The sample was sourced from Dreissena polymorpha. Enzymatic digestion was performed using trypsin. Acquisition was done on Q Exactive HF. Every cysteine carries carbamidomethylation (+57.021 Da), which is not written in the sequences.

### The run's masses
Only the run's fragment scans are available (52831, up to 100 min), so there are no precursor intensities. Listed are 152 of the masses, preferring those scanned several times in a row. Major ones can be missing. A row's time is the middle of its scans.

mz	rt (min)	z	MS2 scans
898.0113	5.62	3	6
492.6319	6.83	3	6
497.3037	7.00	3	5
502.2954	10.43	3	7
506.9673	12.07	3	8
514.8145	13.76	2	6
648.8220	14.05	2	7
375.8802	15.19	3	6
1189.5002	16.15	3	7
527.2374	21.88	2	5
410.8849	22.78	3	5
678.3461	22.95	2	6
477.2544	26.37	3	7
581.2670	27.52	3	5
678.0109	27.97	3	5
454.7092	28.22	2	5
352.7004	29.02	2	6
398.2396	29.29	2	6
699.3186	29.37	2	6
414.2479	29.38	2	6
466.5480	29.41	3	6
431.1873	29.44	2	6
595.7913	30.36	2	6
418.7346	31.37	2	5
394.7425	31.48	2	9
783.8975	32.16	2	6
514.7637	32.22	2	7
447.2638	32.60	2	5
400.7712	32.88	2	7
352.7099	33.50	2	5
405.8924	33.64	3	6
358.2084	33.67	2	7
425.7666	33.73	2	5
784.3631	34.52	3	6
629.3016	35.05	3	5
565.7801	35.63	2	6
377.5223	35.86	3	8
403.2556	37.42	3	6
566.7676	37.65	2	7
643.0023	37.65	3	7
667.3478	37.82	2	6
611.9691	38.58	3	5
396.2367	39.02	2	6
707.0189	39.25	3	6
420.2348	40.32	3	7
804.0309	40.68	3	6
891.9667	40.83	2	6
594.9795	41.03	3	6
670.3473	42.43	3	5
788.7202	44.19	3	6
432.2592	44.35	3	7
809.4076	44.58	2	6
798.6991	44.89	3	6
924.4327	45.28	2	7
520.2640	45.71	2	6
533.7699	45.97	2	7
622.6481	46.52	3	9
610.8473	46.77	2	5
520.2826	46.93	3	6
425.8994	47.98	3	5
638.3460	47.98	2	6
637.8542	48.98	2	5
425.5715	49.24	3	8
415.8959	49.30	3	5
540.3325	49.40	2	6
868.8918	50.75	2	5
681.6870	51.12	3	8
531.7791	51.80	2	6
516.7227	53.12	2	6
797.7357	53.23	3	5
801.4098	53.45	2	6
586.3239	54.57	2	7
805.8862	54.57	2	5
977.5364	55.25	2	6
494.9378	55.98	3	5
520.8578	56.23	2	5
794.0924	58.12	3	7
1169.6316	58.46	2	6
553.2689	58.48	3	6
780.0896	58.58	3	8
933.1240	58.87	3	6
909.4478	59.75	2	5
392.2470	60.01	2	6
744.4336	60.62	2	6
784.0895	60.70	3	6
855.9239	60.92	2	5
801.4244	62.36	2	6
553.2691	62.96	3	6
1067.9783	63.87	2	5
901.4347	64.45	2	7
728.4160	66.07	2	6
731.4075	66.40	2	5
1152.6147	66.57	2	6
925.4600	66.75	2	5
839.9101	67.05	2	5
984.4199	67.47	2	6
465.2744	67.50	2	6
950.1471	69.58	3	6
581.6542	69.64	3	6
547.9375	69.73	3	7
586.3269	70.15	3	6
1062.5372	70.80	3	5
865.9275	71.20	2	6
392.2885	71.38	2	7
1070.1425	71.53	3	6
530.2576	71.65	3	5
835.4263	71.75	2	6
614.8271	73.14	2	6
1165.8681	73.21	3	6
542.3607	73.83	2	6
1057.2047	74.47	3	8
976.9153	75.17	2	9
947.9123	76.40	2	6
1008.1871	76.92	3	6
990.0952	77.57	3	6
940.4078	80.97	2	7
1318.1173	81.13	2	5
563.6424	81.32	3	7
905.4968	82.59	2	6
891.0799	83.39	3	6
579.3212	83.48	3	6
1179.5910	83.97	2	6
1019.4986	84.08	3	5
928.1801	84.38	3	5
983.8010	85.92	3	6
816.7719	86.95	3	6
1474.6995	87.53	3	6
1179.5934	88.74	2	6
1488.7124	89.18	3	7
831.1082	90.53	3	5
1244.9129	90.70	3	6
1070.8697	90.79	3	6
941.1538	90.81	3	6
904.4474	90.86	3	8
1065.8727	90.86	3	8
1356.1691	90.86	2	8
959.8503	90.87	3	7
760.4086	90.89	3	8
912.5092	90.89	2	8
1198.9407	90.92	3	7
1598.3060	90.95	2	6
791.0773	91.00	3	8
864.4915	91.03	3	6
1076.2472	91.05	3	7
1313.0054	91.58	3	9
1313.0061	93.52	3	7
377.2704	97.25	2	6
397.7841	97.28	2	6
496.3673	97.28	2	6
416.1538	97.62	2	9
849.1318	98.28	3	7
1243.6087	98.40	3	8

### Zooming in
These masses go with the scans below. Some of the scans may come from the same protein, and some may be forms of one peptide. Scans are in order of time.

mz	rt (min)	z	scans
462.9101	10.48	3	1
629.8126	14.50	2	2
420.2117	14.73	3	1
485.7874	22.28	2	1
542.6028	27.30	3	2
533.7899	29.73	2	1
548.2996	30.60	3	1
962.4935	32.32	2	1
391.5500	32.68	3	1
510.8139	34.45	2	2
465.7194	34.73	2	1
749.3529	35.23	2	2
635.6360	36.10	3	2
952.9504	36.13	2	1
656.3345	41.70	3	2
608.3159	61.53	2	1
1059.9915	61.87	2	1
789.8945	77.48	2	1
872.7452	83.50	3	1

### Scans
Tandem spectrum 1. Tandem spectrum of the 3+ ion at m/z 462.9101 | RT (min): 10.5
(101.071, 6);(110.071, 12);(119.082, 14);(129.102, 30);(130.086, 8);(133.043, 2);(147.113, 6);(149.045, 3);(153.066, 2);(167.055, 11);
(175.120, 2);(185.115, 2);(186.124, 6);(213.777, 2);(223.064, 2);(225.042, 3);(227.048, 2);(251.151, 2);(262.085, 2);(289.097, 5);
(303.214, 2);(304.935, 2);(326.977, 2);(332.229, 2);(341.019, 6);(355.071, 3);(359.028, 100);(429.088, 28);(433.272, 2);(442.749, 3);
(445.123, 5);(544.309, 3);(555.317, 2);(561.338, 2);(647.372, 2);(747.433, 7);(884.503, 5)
Candidate: TCQLHSVQTGKK (99%)
From: Cystatin domain-containing protein (DPMN_051147, A0A9D4CHD3)
What each peak is: 101.071 is imm. Q | 110.071 is imm. H | 129.102 is y1-H2O | 130.086 is y1-NH3 | 133.043 is imm. C(cam) | 147.113 is y1 | 262.085 is b2 | 332.229 is y3 | 433.272 is y4 | 442.749 is y8++ | 544.309 is y5-NH3 | 561.338 is y5 | 747.433 is y7 | 884.503 is y8

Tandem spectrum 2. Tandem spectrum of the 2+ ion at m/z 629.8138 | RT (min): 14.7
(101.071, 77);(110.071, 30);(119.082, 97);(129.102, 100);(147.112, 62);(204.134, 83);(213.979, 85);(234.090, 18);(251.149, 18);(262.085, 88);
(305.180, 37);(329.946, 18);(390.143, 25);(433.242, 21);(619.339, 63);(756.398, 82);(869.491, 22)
Against scan 1, this peptide measures about 128.10 Da lighter. Shared peaks include scan 1's b2 and y1. Shifted by that mass: scan 1's y3 to 204.134 (y2 here), y4 to 305.180 (y3 here), y5 to 433.242 (y4 here), y7 to 619.339 (y6 here), y8 to 756.398 (y7 here).
Candidate: TCQLHSVQTGK (99%)
From: Cystatin domain-containing protein (DPMN_051147, A0A9D4CHD3)
What each peak is: 101.071 is imm. Q | 110.071 is imm. H | 129.102 is y1-H2O | 147.112 is y1 | 204.134 is y2 | 234.090 is a2 | 251.149 is int LH | 262.085 is b2 | 305.180 is y3 | 390.143 is b3 | 433.242 is y4 | 619.339 is y6 | 756.398 is y7 | 869.491 is y8

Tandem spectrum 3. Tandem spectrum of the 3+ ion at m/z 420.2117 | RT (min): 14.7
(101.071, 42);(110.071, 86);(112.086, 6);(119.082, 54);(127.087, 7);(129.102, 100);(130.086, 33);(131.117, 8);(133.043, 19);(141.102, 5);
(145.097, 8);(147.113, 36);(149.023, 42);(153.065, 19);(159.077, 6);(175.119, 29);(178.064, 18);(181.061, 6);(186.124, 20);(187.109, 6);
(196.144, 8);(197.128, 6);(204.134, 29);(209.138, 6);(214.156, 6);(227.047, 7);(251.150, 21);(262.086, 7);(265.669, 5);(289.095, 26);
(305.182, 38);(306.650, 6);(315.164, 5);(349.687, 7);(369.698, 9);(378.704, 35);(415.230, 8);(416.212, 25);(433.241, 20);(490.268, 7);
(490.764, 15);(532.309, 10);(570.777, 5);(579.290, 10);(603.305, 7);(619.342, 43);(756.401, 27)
The same neutral mass as scan 2, at another charge and at about the same time. The peaks in common include scan 2's b2, y1, y2, y3, y4, y6 and y7.
Candidate: TCQLHSVQTGK (99%)
From: Cystatin domain-containing protein (DPMN_051147, A0A9D4CHD3)
What each peak is: 101.071 is imm. Q | 110.071 is imm. H | 129.102 is y1-H2O | 130.086 is y1-NH3 | 133.043 is imm. C(cam) | 147.113 is y1 | 159.077 is int TG | 186.124 is y2-H2O | 187.109 is y2-NH3 | 204.134 is y2 | 251.150 is int LH | 262.086 is b2 | 289.095 is int CQ | 305.182 is y3 | 315.164 is int SVQ | 369.698 is y7-H2O++ | 378.704 is y7++ | 415.230 is y4-H2O | 416.212 is y4-NH3 | 433.241 is y4 | 490.268 is y9-H2O++ | 490.764 is y9-NH3++ | 532.309 is y5 | 570.777 is y10-NH3++ | 579.290 is y10++ | 619.342 is y6 | 756.401 is y7

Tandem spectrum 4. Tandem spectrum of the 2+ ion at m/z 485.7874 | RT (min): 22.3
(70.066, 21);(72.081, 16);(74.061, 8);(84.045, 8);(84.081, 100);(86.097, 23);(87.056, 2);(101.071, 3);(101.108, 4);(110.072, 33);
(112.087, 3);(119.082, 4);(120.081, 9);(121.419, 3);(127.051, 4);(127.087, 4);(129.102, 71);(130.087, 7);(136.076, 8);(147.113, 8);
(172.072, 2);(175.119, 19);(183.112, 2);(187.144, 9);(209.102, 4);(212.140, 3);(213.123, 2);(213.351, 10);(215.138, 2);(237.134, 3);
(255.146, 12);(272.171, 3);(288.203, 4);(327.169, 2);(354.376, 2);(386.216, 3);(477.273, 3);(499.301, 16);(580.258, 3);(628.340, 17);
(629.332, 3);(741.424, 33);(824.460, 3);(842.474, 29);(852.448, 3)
Candidate: KTLEINPR (99%)
From: Histidine kinase/HSP90-like ATPase domain-containing protein (DPMN_005153, A0A9D4MS56)
What each peak is: 70.066 is imm. P | 74.061 is imm. T | 84.045 is imm. E-H2O | 84.081 is imm. K-NH3 | 86.097 is imm. L/I | 87.056 is imm. N | 101.108 is a1 | 112.087 is imm. R-NH3 | 175.119 is y1 | 212.140 is b2-H2O | 213.123 is b2-NH3 | 255.146 is y2-NH3 | 272.171 is y2 | 386.216 is y3 | 477.273 is precursor-NH3++ | 499.301 is y4 | 628.340 is y5 | 741.424 is y6 | 824.460 is y7-H2O | 842.474 is y7

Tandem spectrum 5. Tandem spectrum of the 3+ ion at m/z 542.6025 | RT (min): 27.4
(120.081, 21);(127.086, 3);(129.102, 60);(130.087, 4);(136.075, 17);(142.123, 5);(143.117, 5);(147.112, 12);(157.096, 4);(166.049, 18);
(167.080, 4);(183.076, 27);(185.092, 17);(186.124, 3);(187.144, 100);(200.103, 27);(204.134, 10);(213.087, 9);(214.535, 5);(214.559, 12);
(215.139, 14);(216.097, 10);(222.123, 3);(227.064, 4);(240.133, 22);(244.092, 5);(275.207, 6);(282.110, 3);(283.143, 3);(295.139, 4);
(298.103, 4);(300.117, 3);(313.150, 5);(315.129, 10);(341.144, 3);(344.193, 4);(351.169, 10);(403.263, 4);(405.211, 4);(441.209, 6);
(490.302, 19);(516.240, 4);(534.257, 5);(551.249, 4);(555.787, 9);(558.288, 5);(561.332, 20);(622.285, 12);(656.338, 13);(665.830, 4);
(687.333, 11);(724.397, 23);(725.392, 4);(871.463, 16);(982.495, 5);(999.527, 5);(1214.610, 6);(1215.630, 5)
Candidate: AQDPSQQFYASQKK (99%)
From: Histidine kinase/HSP90-like ATPase domain-containing protein (DPMN_005153, A0A9D4MS56)
What each peak is: 120.081 is imm. F | 129.102 is y1-H2O | 130.087 is y1-NH3 | 136.075 is imm. Y | 147.112 is y1 | 183.076 is b2-NH3 | 200.103 is b2 | 275.207 is y2 | 282.110 is int DPS-H2O | 295.139 is int PSQ-H2O | 298.103 is b3-NH3 | 300.117 is int DPS | 313.150 is int PSQ | 315.129 is b3 | 341.144 is int QDP | 344.193 is int SQK | 403.263 is y3 | 441.209 is int PSQQ | 490.302 is y4 | 555.787 is y9-NH3++ | 561.332 is y5 | 656.338 is y11++ | 724.397 is y6 | 871.463 is y7 | 982.495 is y8-NH3 | 999.527 is y8 | 1214.610 is y10

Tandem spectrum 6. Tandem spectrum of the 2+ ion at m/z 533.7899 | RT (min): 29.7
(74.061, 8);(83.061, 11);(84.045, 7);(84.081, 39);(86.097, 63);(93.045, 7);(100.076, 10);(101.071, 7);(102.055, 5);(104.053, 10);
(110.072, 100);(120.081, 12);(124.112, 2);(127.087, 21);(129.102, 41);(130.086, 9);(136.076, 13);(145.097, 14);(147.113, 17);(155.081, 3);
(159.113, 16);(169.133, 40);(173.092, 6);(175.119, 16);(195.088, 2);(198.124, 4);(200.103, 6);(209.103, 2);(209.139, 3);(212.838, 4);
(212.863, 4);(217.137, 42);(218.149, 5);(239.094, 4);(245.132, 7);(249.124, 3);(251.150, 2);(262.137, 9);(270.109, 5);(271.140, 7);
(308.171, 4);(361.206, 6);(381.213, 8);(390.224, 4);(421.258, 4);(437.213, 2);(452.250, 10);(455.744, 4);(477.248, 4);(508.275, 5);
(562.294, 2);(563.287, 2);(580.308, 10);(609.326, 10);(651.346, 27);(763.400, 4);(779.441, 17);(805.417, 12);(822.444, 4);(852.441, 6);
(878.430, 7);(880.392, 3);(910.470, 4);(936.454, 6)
Candidate: IMK(carb)AQAYAK (85%) / (carb)-IMKAQAYAK (5%)
Too few site-determining ions to place the modification firmly.
From: Histidine kinase/HSP90-like ATPase domain-containing protein (DPMN_005153, A0A9D4MS56)
What each peak is, assuming the first: 84.045 is imm. Q-NH3 | 84.081 is imm. K-NH3 | 86.097 is imm. L/I | 101.071 is imm. Q | 104.053 is imm. M | 129.102 is y1-H2O | 130.086 is y1-NH3 | 136.076 is imm. Y | 147.113 is y1 | 217.137 is a2 | 218.149 is y2 | 245.132 is b2 | 271.140 is int AQA | 381.213 is y3 | 452.250 is y4 | 477.248 is y8++ | 563.287 is y5-NH3 | 580.308 is y5 | 651.346 is y6 | 805.417 is y7-NH3 | 822.444 is y7 | 936.454 is y8-NH3

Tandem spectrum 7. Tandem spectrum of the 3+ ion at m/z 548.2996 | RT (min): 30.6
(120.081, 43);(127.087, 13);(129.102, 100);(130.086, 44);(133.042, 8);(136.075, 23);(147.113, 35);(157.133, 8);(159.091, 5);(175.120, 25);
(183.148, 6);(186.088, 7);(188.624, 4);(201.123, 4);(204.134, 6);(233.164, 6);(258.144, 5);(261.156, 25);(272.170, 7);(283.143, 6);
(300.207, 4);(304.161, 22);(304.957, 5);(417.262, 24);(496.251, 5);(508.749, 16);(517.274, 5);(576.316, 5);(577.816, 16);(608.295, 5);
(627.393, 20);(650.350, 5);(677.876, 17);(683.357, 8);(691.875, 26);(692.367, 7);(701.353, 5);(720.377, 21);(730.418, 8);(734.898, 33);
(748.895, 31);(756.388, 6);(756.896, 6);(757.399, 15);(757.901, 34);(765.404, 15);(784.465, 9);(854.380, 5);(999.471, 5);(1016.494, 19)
Candidate: IFRPLPCNRVEGGK (99%)
From: Cystatin domain-containing protein (DPMN_051147, A0A9D4CHD3)
What each peak is: 120.081 is imm. F | 129.102 is y1-H2O | 130.086 is y1-NH3 | 133.042 is imm. C(cam) | 147.113 is y1 | 204.134 is y2 | 233.164 is a2 | 261.156 is b2 | 417.262 is b3 | 508.749 is y9++ | 577.816 is b9++ | 627.393 is b5 | 683.357 is b11-NH3++ | 691.875 is b11++ | 720.377 is b12++ | 748.895 is b13++ | 756.388 is y13-H2O++ | 756.896 is y13-NH3++ | 765.404 is y13++ | 999.471 is y9-NH3 | 1016.494 is y9

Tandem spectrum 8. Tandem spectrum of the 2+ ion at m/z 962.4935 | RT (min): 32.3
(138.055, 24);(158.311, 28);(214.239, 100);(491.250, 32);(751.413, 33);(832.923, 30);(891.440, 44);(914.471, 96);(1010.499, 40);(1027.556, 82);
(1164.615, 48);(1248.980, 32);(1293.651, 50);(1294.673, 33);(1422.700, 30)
Candidate: MKDKQEHIYFIAGTSR (90%)
From: Histidine kinase/HSP90-like ATPase domain-containing protein (DPMN_005153, A0A9D4MS56)
What each peak is: 491.250 is y5 | 751.413 is y7 | 832.923 is y14++ | 914.471 is y8 | 1010.499 is b8 | 1027.556 is y9 | 1164.615 is y10 | 1293.651 is y11

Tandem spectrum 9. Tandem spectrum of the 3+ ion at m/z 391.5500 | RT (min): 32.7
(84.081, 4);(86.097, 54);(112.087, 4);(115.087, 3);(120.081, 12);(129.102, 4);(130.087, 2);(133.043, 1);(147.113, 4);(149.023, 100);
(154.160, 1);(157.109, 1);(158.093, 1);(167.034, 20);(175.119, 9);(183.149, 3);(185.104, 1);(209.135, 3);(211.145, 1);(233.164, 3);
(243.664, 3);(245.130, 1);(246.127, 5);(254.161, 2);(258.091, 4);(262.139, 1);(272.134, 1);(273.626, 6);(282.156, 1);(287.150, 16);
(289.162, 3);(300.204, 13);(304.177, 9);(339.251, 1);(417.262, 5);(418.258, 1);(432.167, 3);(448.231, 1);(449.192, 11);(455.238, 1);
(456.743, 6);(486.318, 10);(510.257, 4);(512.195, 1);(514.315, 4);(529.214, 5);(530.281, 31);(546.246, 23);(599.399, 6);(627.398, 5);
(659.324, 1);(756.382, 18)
Compared with scan 7, the neutral mass is about 470.25 Da lighter. Recurring here: scan 7's b3 and b5. Shifted by that mass, divided by the ion's charge: scan 7's y9 to 546.246 (y4 here), y9++ to 273.626 (y4++ here), y13++ to 530.281 (y8++ here).
Candidate: IFRPLPCNR (99%)
From: Cystatin domain-containing protein (DPMN_051147, A0A9D4CHD3)
What each peak is: 86.097 is imm. L/I | 112.087 is imm. R-NH3 | 120.081 is imm. F | 133.043 is imm. C(cam) | 157.109 is y1-H2O | 158.093 is y1-NH3 | 175.119 is y1 | 183.149 is int PL-CO | 209.135 is b3++ | 211.145 is int PL | 233.164 is a2 | 254.161 is int RP | 258.091 is int PC | 272.134 is y2-NH3 | 273.626 is y4++ | 289.162 is y2 | 304.177 is int FR | 417.262 is b3 | 432.167 is y3-NH3 | 448.231 is y7-NH3++ | 449.192 is y3 | 456.743 is y7++ | 486.318 is a4 | 514.315 is b4 | 529.214 is y4-NH3 | 530.281 is y8++ | 546.246 is y4 | 599.399 is a5 | 627.398 is b5 | 659.324 is y5 | 756.382 is y6

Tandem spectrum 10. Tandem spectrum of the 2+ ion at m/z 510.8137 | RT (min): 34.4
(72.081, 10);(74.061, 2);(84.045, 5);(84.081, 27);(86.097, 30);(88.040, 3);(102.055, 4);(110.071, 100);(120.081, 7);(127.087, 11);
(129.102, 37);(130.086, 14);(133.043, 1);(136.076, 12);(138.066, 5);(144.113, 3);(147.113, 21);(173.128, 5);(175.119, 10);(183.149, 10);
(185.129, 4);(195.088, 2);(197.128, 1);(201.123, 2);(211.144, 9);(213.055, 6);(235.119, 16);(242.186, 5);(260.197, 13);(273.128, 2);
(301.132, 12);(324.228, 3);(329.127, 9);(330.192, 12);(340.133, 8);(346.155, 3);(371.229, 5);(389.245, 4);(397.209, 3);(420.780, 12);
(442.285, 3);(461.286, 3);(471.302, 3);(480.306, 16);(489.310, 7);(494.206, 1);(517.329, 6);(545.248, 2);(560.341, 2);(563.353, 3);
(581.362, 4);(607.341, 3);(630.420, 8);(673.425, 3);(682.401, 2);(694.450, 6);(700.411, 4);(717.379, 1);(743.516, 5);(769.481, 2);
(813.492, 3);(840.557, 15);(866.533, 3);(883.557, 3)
Candidate: HPLIK(carb)ELK (90%)
From: Histidine kinase/HSP90-like ATPase domain-containing protein (DPMN_005153, A0A9D4MS56)
What each peak is: 84.045 is imm. E-H2O | 84.081 is imm. K-NH3 | 86.097 is imm. L/I | 102.055 is imm. E | 110.071 is imm. H | 129.102 is y1-H2O | 130.086 is y1-NH3 | 147.113 is y1 | 183.149 is int PL-CO | 211.144 is int PL | 235.119 is b2 | 242.186 is y2-H2O | 260.197 is y2 | 324.228 is int PLI | 330.192 is b3-H2O | 371.229 is y3-H2O | 442.285 is y7++ | 461.286 is b4 | 560.341 is y4 | 673.425 is y5 | 769.481 is y6-NH3 | 866.533 is y7-NH3 | 883.557 is y7

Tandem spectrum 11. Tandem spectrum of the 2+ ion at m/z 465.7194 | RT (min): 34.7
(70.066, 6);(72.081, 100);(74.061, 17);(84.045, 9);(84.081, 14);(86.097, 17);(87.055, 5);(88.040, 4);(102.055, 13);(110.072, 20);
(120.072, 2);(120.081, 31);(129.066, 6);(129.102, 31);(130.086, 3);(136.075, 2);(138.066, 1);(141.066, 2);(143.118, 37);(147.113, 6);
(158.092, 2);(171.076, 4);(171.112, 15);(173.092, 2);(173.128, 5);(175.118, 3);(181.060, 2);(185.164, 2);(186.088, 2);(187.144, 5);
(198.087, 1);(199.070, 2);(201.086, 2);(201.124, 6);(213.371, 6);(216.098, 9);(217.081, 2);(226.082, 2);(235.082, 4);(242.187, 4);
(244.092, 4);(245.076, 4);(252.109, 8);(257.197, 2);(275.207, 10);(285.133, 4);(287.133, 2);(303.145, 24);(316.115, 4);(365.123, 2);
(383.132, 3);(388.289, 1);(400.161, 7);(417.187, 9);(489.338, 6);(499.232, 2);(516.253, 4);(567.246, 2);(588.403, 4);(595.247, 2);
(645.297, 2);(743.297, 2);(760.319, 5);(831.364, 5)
Candidate: VADEVNHF (99%)
From: Cystatin domain-containing protein (DPMN_051147, A0A9D4CHD3)
What each peak is: 72.081 is imm. V | 84.045 is imm. E-H2O | 87.055 is imm. N | 88.040 is imm. D | 102.055 is imm. E | 110.072 is imm. H | 120.081 is imm. F | 143.118 is a2 | 171.112 is b2 | 217.081 is int DE-CO | 245.076 is int DE | 252.109 is int NH | 285.133 is y2-H2O | 303.145 is y2 | 316.115 is int ADE | 400.161 is y3-NH3 | 417.187 is y3 | 499.232 is y4-NH3 | 516.253 is y4 | 645.297 is y5 | 743.297 is y6-NH3 | 760.319 is y6 | 831.364 is y7
Probably mixed in: TNAENEFVTIKK/3 at m/z 465.25, with 147.113 is y1 | 216.098 is b2 | 275.207 is y2 | 287.133 is b3 | 388.289 is y3 | 489.338 is y4 | 588.403 is y5

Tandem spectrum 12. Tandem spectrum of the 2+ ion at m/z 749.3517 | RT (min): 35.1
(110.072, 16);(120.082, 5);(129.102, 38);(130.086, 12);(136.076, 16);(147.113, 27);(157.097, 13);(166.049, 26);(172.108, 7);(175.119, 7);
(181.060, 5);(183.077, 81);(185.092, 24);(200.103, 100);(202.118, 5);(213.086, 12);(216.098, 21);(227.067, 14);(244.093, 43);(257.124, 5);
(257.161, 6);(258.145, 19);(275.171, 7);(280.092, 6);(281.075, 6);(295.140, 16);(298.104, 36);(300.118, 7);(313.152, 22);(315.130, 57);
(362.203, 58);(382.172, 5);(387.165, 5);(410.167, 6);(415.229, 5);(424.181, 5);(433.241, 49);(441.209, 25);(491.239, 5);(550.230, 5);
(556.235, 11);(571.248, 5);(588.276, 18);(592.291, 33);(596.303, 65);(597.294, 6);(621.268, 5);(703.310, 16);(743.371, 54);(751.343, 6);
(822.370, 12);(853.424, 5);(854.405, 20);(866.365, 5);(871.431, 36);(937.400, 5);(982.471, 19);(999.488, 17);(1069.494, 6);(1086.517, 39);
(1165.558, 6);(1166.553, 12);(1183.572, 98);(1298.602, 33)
Against scan 5, this peptide measures about 128.10 Da lighter. Recurring here: that scan's b2, b3 and y1. Shifted by that mass: that scan's y3 to 275.171 (y2 here), y4 to 362.203 (y3 here), y5 to 433.241 (y4 here), y6 to 596.303 (y5 here), y7 to 743.371 (y6 here).
Candidate: AQDPSQQFYASQK (99%)
From: Histidine kinase/HSP90-like ATPase domain-containing protein (DPMN_005153, A0A9D4MS56)
What each peak is: 120.082 is imm. F | 129.102 is y1-H2O | 130.086 is y1-NH3 | 136.076 is imm. Y | 147.113 is y1 | 157.097 is int PS-CO | 172.108 is a2 | 183.077 is b2-NH3 | 185.092 is int PS | 200.103 is b2 | 213.086 is int DP | 216.098 is int SQ | 244.093 is int QD | 257.124 is int QQ | 257.161 is y2-H2O | 258.145 is y2-NH3 | 275.171 is y2 | 295.140 is int PSQ-H2O | 298.104 is b3-NH3 | 300.118 is int DPS | 313.152 is int PSQ | 315.130 is b3 | 362.203 is y3 | 415.229 is y4-H2O | 433.241 is y4 | 441.209 is int PSQQ | 491.239 is y8-H2O++ | 588.276 is int PSQQF | 592.291 is y10++ | 596.303 is y5 | 743.371 is y6 | 751.343 is int PSQQFY | 853.424 is y7-H2O | 854.405 is y7-NH3 | 871.431 is y7 | 982.471 is y8-NH3 | 999.488 is y8 | 1069.494 is y9-NH3 | 1086.517 is y9 | 1165.558 is y10-H2O | 1166.553 is y10-NH3 | 1183.572 is y10 | 1298.602 is y11

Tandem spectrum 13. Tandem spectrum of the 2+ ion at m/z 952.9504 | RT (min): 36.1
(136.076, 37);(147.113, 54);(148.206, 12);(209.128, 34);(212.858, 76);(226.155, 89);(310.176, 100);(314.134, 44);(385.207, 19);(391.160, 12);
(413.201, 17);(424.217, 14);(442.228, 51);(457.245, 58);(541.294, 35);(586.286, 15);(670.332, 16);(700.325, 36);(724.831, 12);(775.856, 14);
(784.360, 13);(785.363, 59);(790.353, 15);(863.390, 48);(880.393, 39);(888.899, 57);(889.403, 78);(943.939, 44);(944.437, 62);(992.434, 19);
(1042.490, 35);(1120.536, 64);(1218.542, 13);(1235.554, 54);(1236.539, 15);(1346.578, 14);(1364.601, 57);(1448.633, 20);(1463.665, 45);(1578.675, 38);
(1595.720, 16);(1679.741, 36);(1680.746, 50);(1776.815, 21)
Candidate: KPTDVEDKEYNEFYK (99%)
From: Histidine kinase/HSP90-like ATPase domain-containing protein (DPMN_005153, A0A9D4MS56)
What each peak is: 136.076 is imm. Y | 147.113 is y1 | 209.128 is b2-NH3 | 226.155 is b2 | 310.176 is y2 | 314.134 is int PTD | 391.160 is int NEF | 413.201 is int PTDV | 424.217 is b4-H2O | 442.228 is b4 | 457.245 is y3 | 541.294 is b5 | 586.286 is y4 | 670.332 is b6 | 700.325 is y5 | 724.831 is b12++ | 785.363 is b7 | 863.390 is y6 | 880.393 is y14-NH3++ | 888.899 is y14++ | 889.403 is y14++ isotope | 943.939 is precursor-H2O++ | 944.437 is precursor-NH3++ | 992.434 is y7 | 1042.490 is b9 | 1120.536 is y8 | 1218.542 is y9-NH3 | 1235.554 is y9 | 1346.578 is y10-H2O | 1364.601 is y10 | 1448.633 is b12 | 1463.665 is y11 | 1578.675 is y12 | 1595.720 is b13 | 1679.741 is y13 | 1680.746 is y13 isotope | 1776.815 is y14

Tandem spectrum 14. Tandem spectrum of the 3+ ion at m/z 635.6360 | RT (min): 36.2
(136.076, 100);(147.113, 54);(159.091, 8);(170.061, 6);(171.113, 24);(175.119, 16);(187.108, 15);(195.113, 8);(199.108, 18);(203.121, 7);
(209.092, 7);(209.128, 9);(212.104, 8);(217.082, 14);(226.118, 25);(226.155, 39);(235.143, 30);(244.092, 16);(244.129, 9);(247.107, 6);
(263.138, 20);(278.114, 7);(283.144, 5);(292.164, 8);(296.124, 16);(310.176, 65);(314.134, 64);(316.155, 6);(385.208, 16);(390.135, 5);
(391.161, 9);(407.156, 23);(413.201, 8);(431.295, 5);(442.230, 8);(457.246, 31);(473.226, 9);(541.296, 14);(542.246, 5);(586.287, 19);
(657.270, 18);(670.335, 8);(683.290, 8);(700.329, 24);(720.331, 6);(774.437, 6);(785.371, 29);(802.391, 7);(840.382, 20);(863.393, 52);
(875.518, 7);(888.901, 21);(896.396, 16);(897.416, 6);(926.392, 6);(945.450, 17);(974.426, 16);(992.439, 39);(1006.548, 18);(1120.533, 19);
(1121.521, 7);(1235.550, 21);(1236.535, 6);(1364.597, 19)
The same neutral mass as scan 13, at another charge and at about the same time. Recurring here: that scan's y4, y5, y6, y7, y8, y9, y10 and y14++.
Candidate: KPTDVEDKEYNEFYK (99%)
From: Histidine kinase/HSP90-like ATPase domain-containing protein (DPMN_005153, A0A9D4MS56)
What each peak is: 136.076 is imm. Y | 147.113 is y1 | 171.113 is int PT-CO | 199.108 is int PT | 209.128 is b2-NH3 | 217.082 is int TD | 226.155 is b2 | 244.092 is int NE | 244.129 is int DK | 278.114 is int YN | 292.164 is y2-H2O | 296.124 is int PTD-H2O | 310.176 is y2 | 314.134 is int PTD | 391.161 is int NEF | 407.156 is int EYN | 413.201 is int PTDV | 442.230 is b4 | 457.246 is y3 | 541.296 is b5 | 542.246 is int PTDVE | 586.287 is y4 | 657.270 is int PTDVED | 670.335 is b6 | 700.329 is y5 | 785.371 is b7 | 840.382 is y13++ | 863.393 is y6 | 888.901 is y14++ | 974.426 is y7-H2O | 992.439 is y7 | 1120.533 is y8 | 1235.550 is y9 | 1364.597 is y10

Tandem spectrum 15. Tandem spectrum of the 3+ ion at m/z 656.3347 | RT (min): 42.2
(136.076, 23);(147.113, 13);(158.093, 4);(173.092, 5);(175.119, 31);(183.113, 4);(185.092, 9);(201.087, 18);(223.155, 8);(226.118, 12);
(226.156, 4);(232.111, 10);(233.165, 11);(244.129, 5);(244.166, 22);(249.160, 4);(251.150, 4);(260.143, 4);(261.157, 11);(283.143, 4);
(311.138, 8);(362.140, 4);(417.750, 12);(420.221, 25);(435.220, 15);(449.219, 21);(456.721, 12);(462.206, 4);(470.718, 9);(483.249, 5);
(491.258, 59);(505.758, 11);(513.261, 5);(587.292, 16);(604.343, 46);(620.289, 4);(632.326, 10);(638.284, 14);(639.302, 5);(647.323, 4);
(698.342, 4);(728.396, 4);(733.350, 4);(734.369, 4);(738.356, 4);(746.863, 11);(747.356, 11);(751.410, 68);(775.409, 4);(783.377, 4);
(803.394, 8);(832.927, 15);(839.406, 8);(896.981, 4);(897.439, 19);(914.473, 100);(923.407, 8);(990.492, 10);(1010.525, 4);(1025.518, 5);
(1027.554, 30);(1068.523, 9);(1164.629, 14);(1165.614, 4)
Candidate: none found

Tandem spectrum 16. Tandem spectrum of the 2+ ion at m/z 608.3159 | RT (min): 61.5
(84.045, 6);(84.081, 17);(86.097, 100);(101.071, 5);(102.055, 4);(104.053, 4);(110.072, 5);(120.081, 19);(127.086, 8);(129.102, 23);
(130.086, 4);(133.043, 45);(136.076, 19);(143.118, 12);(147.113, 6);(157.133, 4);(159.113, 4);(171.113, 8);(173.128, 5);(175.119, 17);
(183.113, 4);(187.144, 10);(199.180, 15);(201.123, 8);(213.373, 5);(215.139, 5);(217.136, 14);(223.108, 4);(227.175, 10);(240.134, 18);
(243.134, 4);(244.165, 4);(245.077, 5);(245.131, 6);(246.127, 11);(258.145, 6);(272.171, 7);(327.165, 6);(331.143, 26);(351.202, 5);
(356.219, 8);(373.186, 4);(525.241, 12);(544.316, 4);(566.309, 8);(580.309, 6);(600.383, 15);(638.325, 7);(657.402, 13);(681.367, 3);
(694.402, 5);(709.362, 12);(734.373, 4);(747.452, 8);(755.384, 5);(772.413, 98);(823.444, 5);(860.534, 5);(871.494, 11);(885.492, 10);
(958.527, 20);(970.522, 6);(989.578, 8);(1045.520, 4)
Candidate: GLCIPFQQPR (90%)
From: proline--tRNA ligase (DPMN_099582, A0A9D4LEA6)
What each peak is: 84.045 is imm. Q-NH3 | 86.097 is imm. L/I | 101.071 is imm. Q | 120.081 is imm. F | 133.043 is imm. C(cam) | 143.118 is a2 | 171.113 is b2 | 175.119 is y1 | 272.171 is y2 | 331.143 is b3 | 373.186 is int PFQ | 755.384 is y6-NH3 | 772.413 is y6 | 885.492 is y7 | 1045.520 is y8

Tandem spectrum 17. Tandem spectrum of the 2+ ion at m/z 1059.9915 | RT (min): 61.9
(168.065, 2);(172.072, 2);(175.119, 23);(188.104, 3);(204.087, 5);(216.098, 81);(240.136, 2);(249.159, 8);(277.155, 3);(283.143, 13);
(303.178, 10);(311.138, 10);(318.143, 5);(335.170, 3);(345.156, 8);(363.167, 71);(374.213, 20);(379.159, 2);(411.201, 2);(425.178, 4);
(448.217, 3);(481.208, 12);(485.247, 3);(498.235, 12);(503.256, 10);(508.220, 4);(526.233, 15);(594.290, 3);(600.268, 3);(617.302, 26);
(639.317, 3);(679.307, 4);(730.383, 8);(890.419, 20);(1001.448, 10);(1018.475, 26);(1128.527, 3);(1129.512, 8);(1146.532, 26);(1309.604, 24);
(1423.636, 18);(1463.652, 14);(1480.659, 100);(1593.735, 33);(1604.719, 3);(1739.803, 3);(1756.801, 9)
Candidate: TNFYIGNYQQCINEAQR (99%)
From: Coatomer subunit epsilon (DPMN_073255, A0A9D4BYP7)
What each peak is: 172.072 is int GN | 175.119 is y1 | 188.104 is a2 | 216.098 is b2 | 249.159 is int YI-CO | 277.155 is int YI | 283.143 is int FY-CO | 303.178 is y2 | 311.138 is int FY | 335.170 is a3 | 345.156 is b3-H2O | 363.167 is b3 | 374.213 is y3 | 448.217 is int YIGN | 485.247 is y4-H2O | 498.235 is a4 | 503.256 is y4 | 508.220 is b4-H2O | 526.233 is b4 | 600.268 is y5-NH3 | 617.302 is y5 | 639.317 is b5 | 679.307 is b6-NH3 | 730.383 is y6 | 890.419 is y7 | 1001.448 is y8-NH3 | 1018.475 is y8 | 1128.527 is y9-H2O | 1129.512 is y9-NH3 | 1146.532 is y9 | 1309.604 is y10 | 1423.636 is y11 | 1463.652 is y12-NH3 | 1480.659 is y12 | 1593.735 is y13 | 1739.803 is y14-NH3 | 1756.801 is y14

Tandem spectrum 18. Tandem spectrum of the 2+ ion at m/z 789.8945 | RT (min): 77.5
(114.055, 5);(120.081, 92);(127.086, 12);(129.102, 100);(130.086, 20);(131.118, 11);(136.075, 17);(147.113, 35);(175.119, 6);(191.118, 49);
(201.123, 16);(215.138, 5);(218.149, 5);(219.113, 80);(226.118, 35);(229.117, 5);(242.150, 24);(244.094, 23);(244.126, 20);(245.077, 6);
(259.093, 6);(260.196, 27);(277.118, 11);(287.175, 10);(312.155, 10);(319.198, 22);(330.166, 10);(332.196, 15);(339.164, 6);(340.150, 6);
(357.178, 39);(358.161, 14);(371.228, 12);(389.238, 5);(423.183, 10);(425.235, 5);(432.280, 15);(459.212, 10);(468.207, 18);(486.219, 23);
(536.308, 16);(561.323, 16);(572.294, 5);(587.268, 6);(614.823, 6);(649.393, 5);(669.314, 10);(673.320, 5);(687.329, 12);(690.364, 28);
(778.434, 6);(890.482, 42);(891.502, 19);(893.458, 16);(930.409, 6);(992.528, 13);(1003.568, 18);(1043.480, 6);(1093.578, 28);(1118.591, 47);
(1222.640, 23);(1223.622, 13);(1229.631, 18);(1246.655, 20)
Candidate: (ac)-ADKETVDELFEIK (90%)
From: Coatomer subunit epsilon (DPMN_073255, A0A9D4BYP7)
What each peak is: 114.055 is b1 | 120.081 is imm. F | 129.102 is y1-H2O | 130.086 is y1-NH3 | 147.113 is y1 | 260.196 is y2 | 312.155 is int ETV-H2O | 330.166 is int ETV | 339.164 is b3-H2O | 340.150 is b3-NH3 | 357.178 is b3 | 358.161 is int DEL | 371.228 is y3-H2O | 389.238 is y3 | 468.207 is b4-H2O | 486.219 is b4 | 536.308 is y4 | 587.268 is b5 | 649.393 is y5 | 669.314 is b6-NH3 | 778.434 is y6 | 893.458 is y7 | 930.409 is b8 | 992.528 is y8 | 1043.480 is b9 | 1093.578 is y9

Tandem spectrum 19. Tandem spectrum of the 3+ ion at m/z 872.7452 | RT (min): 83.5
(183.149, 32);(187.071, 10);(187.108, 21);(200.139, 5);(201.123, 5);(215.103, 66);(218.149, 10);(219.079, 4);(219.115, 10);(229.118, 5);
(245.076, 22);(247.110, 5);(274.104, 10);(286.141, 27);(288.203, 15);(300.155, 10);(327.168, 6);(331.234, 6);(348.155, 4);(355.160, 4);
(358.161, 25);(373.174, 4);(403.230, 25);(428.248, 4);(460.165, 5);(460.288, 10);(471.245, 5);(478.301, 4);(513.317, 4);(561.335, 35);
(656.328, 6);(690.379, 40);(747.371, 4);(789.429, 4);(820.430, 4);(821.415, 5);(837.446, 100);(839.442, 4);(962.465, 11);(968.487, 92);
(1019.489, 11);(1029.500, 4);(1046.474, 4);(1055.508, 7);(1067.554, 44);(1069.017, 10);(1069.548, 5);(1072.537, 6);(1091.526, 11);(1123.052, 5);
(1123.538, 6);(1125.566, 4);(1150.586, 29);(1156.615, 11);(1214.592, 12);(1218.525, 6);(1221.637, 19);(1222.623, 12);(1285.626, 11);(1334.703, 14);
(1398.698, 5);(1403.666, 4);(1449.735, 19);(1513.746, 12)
Candidate: VDASGEDETAKDLAM(ox)VMFETATLR (99%)
From: Histidine kinase/HSP90-like ATPase domain-containing protein (DPMN_005153, A0A9D4MS56)
What each peak is: 187.071 is int DA | 187.108 is a2 | 200.139 is int AK | 201.123 is int DL-CO | 215.103 is b2 | 219.079 is int AM(ox) | 219.115 is int M(ox)V-CO | 229.118 is int DL | 245.076 is int ED | 247.110 is int M(ox)V | 274.104 is int DAS | 286.141 is b3 | 288.203 is y2 | 300.155 is int DLA | 355.160 is b4-H2O | 373.174 is b4 | 428.248 is int AKDL | 460.288 is y4 | 561.335 is y5 | 690.379 is y6 | 821.415 is y14++ | 837.446 is y7 | 968.487 is y8 | 1029.500 is y18++ | 1067.554 is y9 | 1150.586 is y10-CH4SO | 1214.592 is y10 | 1221.637 is y11-CH4SO | 1285.626 is y11 | 1398.698 is y12 | 1449.735 is y13-CH4SO | 1513.746 is y13

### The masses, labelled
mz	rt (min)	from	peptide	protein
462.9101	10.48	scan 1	TCQLHSVQTGKK	Cystatin domain-containing protein (A0A9D4CHD3)
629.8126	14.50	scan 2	TCQLHSVQTGK	Cystatin domain-containing protein (A0A9D4CHD3)
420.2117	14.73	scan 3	TCQLHSVQTGK	Cystatin domain-containing protein (A0A9D4CHD3)
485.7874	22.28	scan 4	KTLEINPR	Histidine kinase/HSP90-like ATPase domain-containing protein (A0A9D4MS56)
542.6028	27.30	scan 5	AQDPSQQFYASQKK	Histidine kinase/HSP90-like ATPase domain-containing protein (A0A9D4MS56)
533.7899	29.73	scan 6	IMK(carb)AQAYAK (site uncertain)	Histidine kinase/HSP90-like ATPase domain-containing protein (A0A9D4MS56)
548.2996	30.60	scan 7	IFRPLPCNRVEGGK	Cystatin domain-containing protein (A0A9D4CHD3)
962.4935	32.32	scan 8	MKDKQEHIYFIAGTSR	Histidine kinase/HSP90-like ATPase domain-containing protein (A0A9D4MS56)
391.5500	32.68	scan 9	IFRPLPCNR	Cystatin domain-containing protein (A0A9D4CHD3)
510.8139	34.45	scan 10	HPLIK(carb)ELK	Histidine kinase/HSP90-like ATPase domain-containing protein (A0A9D4MS56)
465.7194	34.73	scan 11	VADEVNHF	Cystatin domain-containing protein (A0A9D4CHD3)
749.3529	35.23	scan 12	AQDPSQQFYASQK	Histidine kinase/HSP90-like ATPase domain-containing protein (A0A9D4MS56)
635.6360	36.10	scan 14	KPTDVEDKEYNEFYK	Histidine kinase/HSP90-like ATPase domain-containing protein (A0A9D4MS56)
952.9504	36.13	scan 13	KPTDVEDKEYNEFYK	Histidine kinase/HSP90-like ATPase domain-containing protein (A0A9D4MS56)
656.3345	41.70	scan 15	no label	-
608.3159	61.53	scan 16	GLCIPFQQPR	proline--tRNA ligase (A0A9D4LEA6)
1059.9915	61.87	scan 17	TNFYIGNYQQCINEAQR	Coatomer subunit epsilon (A0A9D4BYP7)
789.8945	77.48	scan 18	(ac)-ADKETVDELFEIK	Coatomer subunit epsilon (A0A9D4BYP7)
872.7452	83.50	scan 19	VDASGEDETAKDLAM(ox)VMFETATLR	Histidine kinase/HSP90-like ATPase domain-containing protein (A0A9D4MS56)

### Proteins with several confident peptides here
- Scans 1, 2, 3, 7, 9 and 11: 5 peptides of Cystatin domain-containing protein (DPMN_051147, A0A9D4CHD3). These scans cover residues 71-104 of its 104 residues.
- Scans 4, 5, 6, 8, 10, 12, 13, 14 and 19: 8 peptides of Histidine kinase/HSP90-like ATPase domain-containing protein (DPMN_005153, A0A9D4MS56). These scans cover residues 348-362, 531-546, 661-698 and 701-724 of its 798 residues.
- Scans 17 and 18: 2 peptides of Coatomer subunit epsilon (DPMN_073255, A0A9D4BYP7). These scans cover residues 2-31 of its 301 residues.